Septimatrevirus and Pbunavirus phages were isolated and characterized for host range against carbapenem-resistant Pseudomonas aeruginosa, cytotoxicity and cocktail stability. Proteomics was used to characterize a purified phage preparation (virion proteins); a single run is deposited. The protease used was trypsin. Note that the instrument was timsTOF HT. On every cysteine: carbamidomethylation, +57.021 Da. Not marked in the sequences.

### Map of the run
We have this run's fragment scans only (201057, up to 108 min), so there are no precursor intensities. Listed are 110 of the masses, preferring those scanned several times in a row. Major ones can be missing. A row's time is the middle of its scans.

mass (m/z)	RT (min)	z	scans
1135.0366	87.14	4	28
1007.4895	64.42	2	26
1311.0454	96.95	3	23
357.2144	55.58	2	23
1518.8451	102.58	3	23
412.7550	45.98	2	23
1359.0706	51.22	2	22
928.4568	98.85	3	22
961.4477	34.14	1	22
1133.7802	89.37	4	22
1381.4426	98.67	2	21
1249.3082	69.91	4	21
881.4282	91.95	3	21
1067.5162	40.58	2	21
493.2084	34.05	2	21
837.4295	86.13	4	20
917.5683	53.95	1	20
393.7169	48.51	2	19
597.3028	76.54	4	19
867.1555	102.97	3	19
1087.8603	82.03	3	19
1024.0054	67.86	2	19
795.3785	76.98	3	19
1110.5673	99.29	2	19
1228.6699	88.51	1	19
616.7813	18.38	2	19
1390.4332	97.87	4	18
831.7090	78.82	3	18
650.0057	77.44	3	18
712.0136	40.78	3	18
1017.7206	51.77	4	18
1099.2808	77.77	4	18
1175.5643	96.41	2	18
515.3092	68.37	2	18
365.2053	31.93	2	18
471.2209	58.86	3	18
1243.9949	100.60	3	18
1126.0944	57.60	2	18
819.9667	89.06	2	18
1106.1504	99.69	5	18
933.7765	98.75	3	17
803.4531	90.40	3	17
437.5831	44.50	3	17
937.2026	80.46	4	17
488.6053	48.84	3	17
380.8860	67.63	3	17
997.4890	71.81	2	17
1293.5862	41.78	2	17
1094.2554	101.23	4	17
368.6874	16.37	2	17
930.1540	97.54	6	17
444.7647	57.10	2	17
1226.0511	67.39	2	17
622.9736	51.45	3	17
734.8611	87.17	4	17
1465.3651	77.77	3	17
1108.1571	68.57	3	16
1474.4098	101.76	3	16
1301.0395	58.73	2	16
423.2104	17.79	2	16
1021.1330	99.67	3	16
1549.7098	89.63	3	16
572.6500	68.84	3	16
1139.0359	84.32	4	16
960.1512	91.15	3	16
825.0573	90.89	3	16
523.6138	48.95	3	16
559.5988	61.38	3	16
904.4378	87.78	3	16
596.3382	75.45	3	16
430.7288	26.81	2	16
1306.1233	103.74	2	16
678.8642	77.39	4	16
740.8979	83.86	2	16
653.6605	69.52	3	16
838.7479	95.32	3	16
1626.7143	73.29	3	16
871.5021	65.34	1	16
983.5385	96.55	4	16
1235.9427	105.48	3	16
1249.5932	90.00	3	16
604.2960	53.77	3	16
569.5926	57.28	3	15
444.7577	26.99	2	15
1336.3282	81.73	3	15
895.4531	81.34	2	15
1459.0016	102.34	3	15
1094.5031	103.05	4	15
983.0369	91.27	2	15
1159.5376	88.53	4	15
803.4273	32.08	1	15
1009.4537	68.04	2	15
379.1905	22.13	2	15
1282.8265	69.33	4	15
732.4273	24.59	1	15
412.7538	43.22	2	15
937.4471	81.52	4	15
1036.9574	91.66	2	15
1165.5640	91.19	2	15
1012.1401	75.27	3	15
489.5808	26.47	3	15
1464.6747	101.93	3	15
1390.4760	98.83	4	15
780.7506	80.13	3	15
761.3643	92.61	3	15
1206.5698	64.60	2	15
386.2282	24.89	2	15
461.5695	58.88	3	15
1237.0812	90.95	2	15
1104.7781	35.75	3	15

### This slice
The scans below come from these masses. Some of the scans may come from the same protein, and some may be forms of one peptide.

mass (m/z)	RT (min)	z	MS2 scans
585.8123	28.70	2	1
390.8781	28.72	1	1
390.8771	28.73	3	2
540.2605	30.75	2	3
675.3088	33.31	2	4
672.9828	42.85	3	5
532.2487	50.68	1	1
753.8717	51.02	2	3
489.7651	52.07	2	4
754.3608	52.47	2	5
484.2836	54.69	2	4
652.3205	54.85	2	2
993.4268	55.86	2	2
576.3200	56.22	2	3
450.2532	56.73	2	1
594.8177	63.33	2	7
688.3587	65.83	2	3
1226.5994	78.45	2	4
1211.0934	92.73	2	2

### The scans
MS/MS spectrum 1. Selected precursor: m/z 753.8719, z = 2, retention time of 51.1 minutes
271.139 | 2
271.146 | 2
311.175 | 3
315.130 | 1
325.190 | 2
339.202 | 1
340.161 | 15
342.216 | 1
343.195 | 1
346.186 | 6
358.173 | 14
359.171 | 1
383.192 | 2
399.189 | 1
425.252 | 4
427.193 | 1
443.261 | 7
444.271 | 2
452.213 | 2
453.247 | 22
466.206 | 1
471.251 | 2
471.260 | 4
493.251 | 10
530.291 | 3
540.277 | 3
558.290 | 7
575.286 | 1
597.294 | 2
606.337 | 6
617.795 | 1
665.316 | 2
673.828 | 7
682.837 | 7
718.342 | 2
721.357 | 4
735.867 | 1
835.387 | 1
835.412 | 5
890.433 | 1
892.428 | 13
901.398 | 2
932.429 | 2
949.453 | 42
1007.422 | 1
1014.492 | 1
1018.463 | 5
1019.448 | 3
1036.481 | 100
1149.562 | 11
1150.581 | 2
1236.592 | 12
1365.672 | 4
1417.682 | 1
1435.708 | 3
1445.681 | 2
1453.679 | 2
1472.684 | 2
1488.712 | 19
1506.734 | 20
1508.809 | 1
Call: AAQSISGGNDLFNGR 0.99
What each peak is:
271.139	b3
340.161	b4-18
346.186	y3
358.173	b4
443.261	a5
453.247	b5-18
471.260	b5
493.251	y4
530.291	a6
540.277	b6-18
558.290	b6
575.286	y11(2+)
597.294	b7-18
606.337	y5
673.828	y13-18(2+)
682.837	y13(2+)
718.342	y14(2+)
721.357	y6
835.412	y7
892.428	y8
901.398	b10
932.429	y9-17
949.453	y9
1014.492	b11
1018.463	y10-18
1019.448	y10-17
1036.481	y10
1149.562	y11
1236.592	y12
1417.682	y14-18
1435.708	y14
1506.734	precursor

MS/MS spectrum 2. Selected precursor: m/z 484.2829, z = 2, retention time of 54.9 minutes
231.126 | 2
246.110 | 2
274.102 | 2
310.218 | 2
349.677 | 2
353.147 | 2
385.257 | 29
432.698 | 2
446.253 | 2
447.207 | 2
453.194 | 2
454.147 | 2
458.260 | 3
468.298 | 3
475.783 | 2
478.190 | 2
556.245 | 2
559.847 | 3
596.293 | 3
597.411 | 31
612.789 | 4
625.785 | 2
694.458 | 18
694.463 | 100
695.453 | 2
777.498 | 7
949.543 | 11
Call: DGTPIVPIR 0.90
What each peak is:
246.110	a3
274.102	b3
353.147	b4-18
385.257	y3
597.411	y5
694.463	y6
777.498	y7-18

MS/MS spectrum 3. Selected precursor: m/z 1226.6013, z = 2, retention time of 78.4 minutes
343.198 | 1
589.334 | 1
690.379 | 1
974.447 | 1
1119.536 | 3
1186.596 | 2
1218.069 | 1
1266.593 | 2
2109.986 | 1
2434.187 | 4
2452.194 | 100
Call: TIQTDTNEAVISMEQTTSEVVR 0.90
What each peak is:
343.198	b3
589.334	y5
690.379	y6
974.447	b9
1119.536	y20(2+)
1186.596	b11
1218.069	precursor-17(2+)
1266.593	y11
2109.986	y19
2452.194	precursor

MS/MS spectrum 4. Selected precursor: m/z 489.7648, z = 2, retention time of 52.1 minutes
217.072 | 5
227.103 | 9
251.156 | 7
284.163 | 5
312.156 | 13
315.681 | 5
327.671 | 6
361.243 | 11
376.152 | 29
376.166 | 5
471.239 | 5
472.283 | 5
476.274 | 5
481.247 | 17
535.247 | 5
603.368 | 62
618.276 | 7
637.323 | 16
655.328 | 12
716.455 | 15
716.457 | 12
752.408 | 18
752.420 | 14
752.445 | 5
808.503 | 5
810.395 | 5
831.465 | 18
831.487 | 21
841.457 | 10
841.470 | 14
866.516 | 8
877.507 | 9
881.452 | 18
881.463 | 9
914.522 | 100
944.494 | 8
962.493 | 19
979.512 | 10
Call: M(ox)DIIETIK 0.95
What each peak is:
312.156	b3-64
361.243	y3
376.152	b3
471.239	DIIE internal
481.247	precursor-17(2+)
603.368	y5
618.276	b5
655.328	b6-64
716.455	y6
831.487	y7

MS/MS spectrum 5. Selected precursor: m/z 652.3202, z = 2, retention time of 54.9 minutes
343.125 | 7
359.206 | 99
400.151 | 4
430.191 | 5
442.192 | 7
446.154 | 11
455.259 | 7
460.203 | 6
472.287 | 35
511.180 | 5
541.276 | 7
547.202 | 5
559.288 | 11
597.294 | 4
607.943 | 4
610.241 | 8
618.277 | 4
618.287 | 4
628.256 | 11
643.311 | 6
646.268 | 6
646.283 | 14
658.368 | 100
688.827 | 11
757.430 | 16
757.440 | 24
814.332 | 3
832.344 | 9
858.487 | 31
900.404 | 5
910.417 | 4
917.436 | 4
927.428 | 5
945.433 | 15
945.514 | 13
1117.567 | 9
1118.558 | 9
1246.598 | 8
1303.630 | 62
Call: GEN(deam)GSTVWIPSR 0.95
What each peak is:
359.206	y3
446.154	b5
455.259	y4-17
472.287	y4
547.202	b6
559.288	y10(2+)
618.277	a7
628.256	b7-18
643.311	precursor-18(2+)
646.268	b7
658.368	y5
757.440	y6
814.332	b8-18
832.344	b8
858.487	y7
917.436	a9
927.428	b9-18
945.433	b9
945.514	y8
1117.567	y10
1246.598	y11
1303.630	precursor

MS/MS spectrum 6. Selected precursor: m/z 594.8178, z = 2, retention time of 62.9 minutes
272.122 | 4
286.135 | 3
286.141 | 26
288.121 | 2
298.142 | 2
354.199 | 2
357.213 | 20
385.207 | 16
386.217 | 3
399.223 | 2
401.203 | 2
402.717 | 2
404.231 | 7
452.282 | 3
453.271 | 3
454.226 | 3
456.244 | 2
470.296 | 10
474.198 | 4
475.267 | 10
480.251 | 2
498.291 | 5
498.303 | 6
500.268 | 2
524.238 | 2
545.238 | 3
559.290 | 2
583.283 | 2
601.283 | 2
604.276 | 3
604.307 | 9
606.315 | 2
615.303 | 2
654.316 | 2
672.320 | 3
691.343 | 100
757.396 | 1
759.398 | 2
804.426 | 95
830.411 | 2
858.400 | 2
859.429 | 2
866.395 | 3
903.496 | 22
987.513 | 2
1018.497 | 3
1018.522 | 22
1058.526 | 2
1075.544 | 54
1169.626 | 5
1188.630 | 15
Call: IGDVISEAWAK 0.99
What each peak is:
272.122	GDV internal
286.141	b3
288.121	SEA internal
357.213	a4
385.207	b4
386.217	y3-18
401.203	ISEA internal
402.717	y7(2+)
404.231	y3
470.296	a5
474.198	SEAW internal
475.267	y4
498.291	b5
604.307	y5
691.343	y6
804.426	y7
903.496	y8
1018.522	y9
1058.526	y10-17
1075.544	y10
1188.630	precursor

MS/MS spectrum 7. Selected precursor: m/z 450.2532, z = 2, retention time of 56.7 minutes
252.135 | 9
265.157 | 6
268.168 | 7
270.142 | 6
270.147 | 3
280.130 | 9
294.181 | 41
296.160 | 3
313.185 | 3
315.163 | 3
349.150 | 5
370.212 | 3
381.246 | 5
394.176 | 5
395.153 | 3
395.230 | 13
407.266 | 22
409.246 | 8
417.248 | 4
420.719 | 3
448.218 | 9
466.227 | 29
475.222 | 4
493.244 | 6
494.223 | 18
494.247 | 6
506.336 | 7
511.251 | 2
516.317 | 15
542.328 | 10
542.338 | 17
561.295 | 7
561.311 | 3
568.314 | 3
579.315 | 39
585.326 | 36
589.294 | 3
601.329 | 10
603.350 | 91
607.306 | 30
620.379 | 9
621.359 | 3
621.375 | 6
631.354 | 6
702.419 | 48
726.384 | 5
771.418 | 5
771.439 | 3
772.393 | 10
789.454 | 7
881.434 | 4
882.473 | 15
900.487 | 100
Call: no reliable match

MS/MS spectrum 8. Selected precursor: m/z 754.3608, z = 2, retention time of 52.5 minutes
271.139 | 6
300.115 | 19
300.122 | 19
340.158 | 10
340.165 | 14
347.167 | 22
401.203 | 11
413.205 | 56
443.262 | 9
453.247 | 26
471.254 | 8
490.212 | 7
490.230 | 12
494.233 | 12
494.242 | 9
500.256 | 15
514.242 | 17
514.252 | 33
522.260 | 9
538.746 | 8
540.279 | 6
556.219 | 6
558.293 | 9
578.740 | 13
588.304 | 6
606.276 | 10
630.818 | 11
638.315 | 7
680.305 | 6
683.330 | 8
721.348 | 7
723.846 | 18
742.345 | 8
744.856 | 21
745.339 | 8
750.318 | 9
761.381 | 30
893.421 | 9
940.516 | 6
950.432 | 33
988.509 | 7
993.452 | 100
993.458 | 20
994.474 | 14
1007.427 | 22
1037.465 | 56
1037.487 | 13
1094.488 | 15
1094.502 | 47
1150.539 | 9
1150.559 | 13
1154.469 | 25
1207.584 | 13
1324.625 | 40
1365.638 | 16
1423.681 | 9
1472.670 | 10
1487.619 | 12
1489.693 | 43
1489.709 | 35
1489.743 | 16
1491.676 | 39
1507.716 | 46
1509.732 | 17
Relative to scan 1, this peptide measures about 0.98 Da heavier. The peaks in common include that scan's b3, b5 and b6. Moved by the same mass: that scan's y3 to 347.167, y4 to 494.233, y8 to 893.421, y9 to 950.432, y10 to 1037.465.
Call: AAQSISGGNDLFN(deam)GR 0.95
What each peak is:
271.139	b3
340.165	b4-18
347.167	y3
443.262	a5
453.247	b5-18
471.254	b5
494.233	y4
540.279	b6-18
558.293	b6
683.330	y13(2+)
893.421	y8
950.432	y9
1037.465	y10
1150.539	y11
1365.638	y13
1507.716	precursor

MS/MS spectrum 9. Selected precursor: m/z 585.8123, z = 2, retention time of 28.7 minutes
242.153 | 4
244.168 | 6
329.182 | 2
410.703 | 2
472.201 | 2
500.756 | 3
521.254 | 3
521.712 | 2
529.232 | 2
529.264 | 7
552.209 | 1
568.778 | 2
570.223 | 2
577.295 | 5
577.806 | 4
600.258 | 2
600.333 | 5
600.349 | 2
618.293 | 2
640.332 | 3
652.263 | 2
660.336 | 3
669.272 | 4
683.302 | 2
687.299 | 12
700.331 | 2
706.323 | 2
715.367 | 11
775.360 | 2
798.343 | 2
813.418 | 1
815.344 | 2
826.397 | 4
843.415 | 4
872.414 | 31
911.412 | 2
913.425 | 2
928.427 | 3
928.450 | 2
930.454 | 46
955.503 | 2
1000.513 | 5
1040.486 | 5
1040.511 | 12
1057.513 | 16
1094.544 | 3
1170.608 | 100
Call: LGKPDEVAEGR 0.99
What each peak is:
500.756	y9(2+)
529.264	y10(2+)
577.295	precursor-17(2+)
640.332	b6
660.336	y6
775.360	y7
872.414	y8
1000.513	y9
1040.511	y10-17
1057.513	y10
1170.608	precursor
Probable second peptide in the scan: IQSQDQIDPK, 2+, precursor 586.30. Ions: y2 244.168, b3 329.182, y5 600.333, b6 700.331, y6 715.367, b7 813.418, y8 930.454

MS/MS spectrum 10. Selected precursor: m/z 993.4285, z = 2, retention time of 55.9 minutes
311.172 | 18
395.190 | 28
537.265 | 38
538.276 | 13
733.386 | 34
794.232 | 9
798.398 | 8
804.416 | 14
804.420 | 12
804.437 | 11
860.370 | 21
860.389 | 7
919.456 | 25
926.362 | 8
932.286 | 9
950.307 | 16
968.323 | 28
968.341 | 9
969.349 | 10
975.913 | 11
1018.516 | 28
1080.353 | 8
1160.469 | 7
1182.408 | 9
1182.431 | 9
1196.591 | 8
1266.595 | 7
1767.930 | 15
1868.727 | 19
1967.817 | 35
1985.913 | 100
Call: AAPAPEPVADVCSDSDNDGV 0.90
What each peak is:
311.172	b4
395.190	PAPE internal
537.265	b6
733.386	b8
804.420	b9
919.456	b10
950.307	y9-18
968.323	y9
1018.516	b11
1182.431	y11
1868.727	b19

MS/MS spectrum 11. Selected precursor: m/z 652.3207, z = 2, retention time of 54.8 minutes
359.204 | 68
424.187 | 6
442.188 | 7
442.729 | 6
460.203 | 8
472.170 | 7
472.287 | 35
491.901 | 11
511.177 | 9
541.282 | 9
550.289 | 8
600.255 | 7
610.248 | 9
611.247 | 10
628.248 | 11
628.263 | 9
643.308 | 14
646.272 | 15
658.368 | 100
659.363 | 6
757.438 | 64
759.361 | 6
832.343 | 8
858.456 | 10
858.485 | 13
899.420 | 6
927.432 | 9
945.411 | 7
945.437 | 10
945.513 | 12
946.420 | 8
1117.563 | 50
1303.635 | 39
The same precursor as scan 5 and at about the same time. Recurring here: that scan's b9, y3, y4, y5, y6, y7, y8 and y10.
Call: GEN(deam)GSTVWIPSR 0.98
What each peak is:
359.204	y3
472.287	y4
550.289	y10-18(2+)
628.263	b7-18
643.308	precursor-18(2+)
646.272	b7
658.368	y5
757.438	y6
832.343	b8
858.485	y7
927.432	b9-18
945.437	b9
945.513	y8
1117.563	y10
1303.635	precursor

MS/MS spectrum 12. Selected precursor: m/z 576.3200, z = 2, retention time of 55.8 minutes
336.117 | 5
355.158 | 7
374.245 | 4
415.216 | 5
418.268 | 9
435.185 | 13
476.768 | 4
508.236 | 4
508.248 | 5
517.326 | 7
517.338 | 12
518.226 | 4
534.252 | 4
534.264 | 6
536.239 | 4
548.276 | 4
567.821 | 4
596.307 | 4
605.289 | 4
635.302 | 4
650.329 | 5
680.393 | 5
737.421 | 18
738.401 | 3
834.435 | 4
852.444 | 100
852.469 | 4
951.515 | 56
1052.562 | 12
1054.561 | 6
Call: VTVDGYVITGK 0.99
What each peak is:
336.117	DGY internal
415.216	b4
418.268	y4
435.185	VDGY internal
517.338	y5
635.302	b6
680.393	y6
737.421	y7
834.435	y8-18
852.444	y8
951.515	y9
1052.562	y10

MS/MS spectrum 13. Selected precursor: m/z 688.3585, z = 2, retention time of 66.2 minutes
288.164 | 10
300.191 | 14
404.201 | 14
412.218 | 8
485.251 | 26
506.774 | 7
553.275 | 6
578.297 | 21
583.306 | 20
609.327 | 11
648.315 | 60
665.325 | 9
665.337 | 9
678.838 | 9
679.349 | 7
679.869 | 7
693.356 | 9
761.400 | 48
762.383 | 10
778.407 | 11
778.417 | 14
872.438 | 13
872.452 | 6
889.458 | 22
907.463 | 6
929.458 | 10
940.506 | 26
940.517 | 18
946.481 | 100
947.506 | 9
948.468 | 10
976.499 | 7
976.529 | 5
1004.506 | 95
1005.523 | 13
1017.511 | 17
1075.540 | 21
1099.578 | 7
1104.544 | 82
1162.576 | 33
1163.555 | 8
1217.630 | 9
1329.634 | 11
Call: ASISAGQIYYFR 0.50; else ASLSAGQIYYFR 0.50
Mass alone cannot separate the I and L versions.
What each peak is (first sequence):
412.218	b5-18
485.251	y3
609.327	y10(2+)
648.315	y4
679.349	precursor-18(2+)
761.400	y5
872.438	y6-17
889.458	y6
929.458	y7-17
946.481	y7
1017.511	y8
1104.544	y9
1217.630	y10

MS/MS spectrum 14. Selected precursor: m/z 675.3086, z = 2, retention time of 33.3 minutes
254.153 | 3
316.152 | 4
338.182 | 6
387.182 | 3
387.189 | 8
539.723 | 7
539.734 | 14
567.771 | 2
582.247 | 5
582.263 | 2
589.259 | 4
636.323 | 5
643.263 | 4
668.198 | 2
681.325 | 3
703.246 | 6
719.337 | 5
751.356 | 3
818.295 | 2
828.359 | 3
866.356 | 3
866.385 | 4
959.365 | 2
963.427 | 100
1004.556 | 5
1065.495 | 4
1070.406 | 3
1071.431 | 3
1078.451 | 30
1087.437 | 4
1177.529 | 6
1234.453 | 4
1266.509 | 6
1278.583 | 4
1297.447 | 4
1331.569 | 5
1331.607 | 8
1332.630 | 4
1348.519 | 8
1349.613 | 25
Call: ATVDPDDSSSDIK 0.99
What each peak is:
254.153	b3-18
316.152	TVD internal
387.189	b4
539.734	y10(2+)
589.259	y11(2+)
636.323	y6
751.356	y7
866.385	y8
963.427	y9
1078.451	y10
1177.529	y11
1278.583	y12
1349.613	precursor

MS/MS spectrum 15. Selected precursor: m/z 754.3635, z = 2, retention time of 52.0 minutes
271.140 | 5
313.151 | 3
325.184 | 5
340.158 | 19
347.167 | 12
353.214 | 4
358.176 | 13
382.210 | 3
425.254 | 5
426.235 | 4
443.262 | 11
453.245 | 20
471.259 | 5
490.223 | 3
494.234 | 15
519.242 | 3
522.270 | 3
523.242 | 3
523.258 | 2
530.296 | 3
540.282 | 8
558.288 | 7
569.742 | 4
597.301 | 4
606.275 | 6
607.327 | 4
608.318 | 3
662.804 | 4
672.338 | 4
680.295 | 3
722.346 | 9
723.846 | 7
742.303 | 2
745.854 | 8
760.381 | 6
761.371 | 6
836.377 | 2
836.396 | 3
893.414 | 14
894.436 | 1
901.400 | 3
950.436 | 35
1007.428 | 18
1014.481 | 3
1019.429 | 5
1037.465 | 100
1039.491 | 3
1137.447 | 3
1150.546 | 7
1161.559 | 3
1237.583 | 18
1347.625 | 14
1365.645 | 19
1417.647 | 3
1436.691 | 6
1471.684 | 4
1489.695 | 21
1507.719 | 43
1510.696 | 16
The same precursor as scan 8 and at about the same time. Recurring here: scan 8's b6, y3, y4, y8, y9, y10, y11 and y13.
Call: AAQSISGGNDLFN(deam)GR 0.95
What each peak is:
271.140	b3
340.158	b4-18
347.167	y3
358.176	b4
443.262	a5
453.245	b5-18
471.259	b5
494.234	y4
519.242	y10(2+)
530.296	a6
540.282	b6-18
558.288	b6
597.301	b7-18
607.327	y5
672.338	b8
722.346	y6
745.854	precursor-17(2+)
836.396	y7
893.414	y8
901.400	b10
950.436	y9
1014.481	b11
1037.465	y10
1150.546	y11
1161.559	b12
1237.583	y12
1347.625	y13-18
1365.645	y13
1436.691	y14
1507.719	precursor

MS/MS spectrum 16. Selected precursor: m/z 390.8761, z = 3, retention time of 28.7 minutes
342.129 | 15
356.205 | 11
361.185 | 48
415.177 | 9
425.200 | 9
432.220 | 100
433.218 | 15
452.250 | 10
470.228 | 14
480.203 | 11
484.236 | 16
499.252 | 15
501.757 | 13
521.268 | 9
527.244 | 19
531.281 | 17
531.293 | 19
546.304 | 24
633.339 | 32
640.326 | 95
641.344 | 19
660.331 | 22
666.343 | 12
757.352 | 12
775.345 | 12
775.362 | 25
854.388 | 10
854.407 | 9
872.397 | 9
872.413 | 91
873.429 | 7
The same neutral mass as scan 9, at another charge and at about the same time. Shared peaks include that scan's b6, y6, y7 and y8.
Call: LGKPDEVAEGR 0.99
What each peak is:
342.129	PDE internal
361.185	y3
432.220	y4
470.228	KPDE internal
531.293	y5
640.326	b6
660.331	y6
757.352	y7-18
775.362	y7
854.407	y8-18
872.413	y8

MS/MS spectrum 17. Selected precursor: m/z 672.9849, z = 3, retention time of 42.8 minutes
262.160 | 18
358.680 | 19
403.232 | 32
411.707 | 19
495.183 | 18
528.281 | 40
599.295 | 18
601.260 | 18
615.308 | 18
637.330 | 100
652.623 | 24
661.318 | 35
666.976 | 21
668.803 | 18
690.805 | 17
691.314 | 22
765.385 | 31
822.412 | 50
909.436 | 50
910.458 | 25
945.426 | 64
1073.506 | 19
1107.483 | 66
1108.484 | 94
Call: KN(deam)GQVSTDNYSGQYALDR 0.90
What each peak is:
358.680	b7(2+)
403.232	y3
411.707	y7(2+)
528.281	b5
615.308	b6
637.330	y5
666.976	precursor-18(3+)
690.805	b13(2+)
765.385	y6
822.412	y7
909.436	y8
945.426	b9
1108.484	b10

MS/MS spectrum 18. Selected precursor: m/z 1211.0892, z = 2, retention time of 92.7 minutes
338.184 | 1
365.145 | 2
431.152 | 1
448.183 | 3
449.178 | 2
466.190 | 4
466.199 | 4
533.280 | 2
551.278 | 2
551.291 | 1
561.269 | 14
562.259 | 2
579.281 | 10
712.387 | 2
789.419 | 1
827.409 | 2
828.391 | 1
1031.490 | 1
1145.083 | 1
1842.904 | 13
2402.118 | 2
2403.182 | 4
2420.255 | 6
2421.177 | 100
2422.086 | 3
Call: SNYTIPLASDQSLGFDFNIYR 0.90
What each peak is:
338.184	y2
365.145	b3
448.183	b4-18
449.178	b4-17
466.190	b4
561.269	b5-18
562.259	b5-17
579.281	b5
712.387	y5
789.419	b7
827.409	y6
1031.490	y8
1842.904	y16
2421.177	precursor

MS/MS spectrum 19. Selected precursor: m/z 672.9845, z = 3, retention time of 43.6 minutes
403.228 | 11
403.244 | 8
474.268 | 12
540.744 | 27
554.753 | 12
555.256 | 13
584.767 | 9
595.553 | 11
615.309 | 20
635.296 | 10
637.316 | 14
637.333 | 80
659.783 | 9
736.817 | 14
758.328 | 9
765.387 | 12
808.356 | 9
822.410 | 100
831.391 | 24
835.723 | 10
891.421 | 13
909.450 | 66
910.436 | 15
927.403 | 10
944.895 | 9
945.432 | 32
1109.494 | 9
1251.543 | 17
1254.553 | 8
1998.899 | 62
Same precursor as scan 17. Recurring here: scan 17's b6, b9, y3, y5, y6, y7 and y8.
Call: KN(deam)GQVSTDNYSGQYALDR 0.90
What each peak is:
403.228	y3
474.268	y4
554.753	b10(2+)
555.256	b10(2+)+i
584.767	y10-18(2+)
615.309	b6
637.333	y5
736.817	y13-17(2+)
765.387	y6
822.410	y7
831.391	b8
891.421	y8-18
909.450	y8
927.403	b9-18
945.432	b9

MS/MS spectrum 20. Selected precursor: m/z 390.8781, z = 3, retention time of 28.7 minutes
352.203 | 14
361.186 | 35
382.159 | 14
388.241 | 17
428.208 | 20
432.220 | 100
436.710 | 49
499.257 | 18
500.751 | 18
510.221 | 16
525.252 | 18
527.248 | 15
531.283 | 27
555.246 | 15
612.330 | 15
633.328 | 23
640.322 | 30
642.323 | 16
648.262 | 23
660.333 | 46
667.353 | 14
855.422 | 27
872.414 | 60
The same neutral mass as scan 9, in a different charge state and at about the same time. Shared peaks include scan 9's b6, y6, y8 and y9(2+).
Call: LGKPDEVAEGR 0.99
What each peak is:
361.186	y3
432.220	y4
436.710	y8(2+)
500.751	y9(2+)
531.283	y5
640.322	b6
642.323	y6-18
660.333	y6
872.414	y8

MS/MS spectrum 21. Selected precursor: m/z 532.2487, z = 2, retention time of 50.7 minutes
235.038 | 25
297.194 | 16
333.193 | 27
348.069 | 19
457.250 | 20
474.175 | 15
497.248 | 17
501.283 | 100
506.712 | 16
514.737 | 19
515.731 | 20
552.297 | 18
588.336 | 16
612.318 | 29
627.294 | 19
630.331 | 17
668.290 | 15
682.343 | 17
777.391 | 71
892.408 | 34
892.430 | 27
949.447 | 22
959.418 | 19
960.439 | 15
Call: NGDFEPAWK 0.99
What each peak is:
333.193	y2
501.283	y4
612.318	y5-18
630.331	y5
777.391	y6
892.430	y7
949.447	y8

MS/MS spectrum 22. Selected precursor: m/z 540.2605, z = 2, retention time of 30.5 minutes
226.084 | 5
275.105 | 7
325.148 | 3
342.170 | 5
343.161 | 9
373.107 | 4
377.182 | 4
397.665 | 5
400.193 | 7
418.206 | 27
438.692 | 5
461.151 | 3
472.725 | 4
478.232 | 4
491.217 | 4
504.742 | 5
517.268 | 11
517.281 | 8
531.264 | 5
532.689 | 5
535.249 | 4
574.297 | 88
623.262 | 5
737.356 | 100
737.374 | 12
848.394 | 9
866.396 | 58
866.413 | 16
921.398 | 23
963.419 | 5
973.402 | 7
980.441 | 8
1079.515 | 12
Call: VNEYGVEGGR 0.99
What each peak is:
325.148	b3-18
343.161	b3
400.193	y4-18
418.206	y4
517.268	y5
531.264	precursor-18(2+)
574.297	y6
737.356	y7
848.394	b8
866.396	y8
963.419	y9-17
980.441	y9
1079.515	precursor

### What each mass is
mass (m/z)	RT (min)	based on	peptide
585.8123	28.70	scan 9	LGKPDEVAEGR
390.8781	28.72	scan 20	LGKPDEVAEGR
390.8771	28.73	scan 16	LGKPDEVAEGR
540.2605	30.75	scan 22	VNEYGVEGGR
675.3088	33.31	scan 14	ATVDPDDSSSDIK
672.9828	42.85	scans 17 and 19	KN(deam)GQVSTDNYSGQYALDR
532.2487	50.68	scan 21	NGDFEPAWK
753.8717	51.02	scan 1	AAQSISGGNDLFNGR
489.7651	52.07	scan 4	M(ox)DIIETIK
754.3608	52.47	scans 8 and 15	AAQSISGGNDLFN(deam)GR
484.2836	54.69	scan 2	DGTPIVPIR
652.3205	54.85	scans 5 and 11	GEN(deam)GSTVWIPSR
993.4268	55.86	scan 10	AAPAPEPVADVCSDSDNDGV
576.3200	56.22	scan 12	VTVDGYVITGK
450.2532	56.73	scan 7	unknown
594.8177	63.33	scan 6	IGDVISEAWAK
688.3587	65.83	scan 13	ASISAGQIYYFR (I or L uncertain)
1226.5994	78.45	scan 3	TIQTDTNEAVISMEQTTSEVVR
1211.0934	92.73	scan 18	SNYTIPLASDQSLGFDFNIYR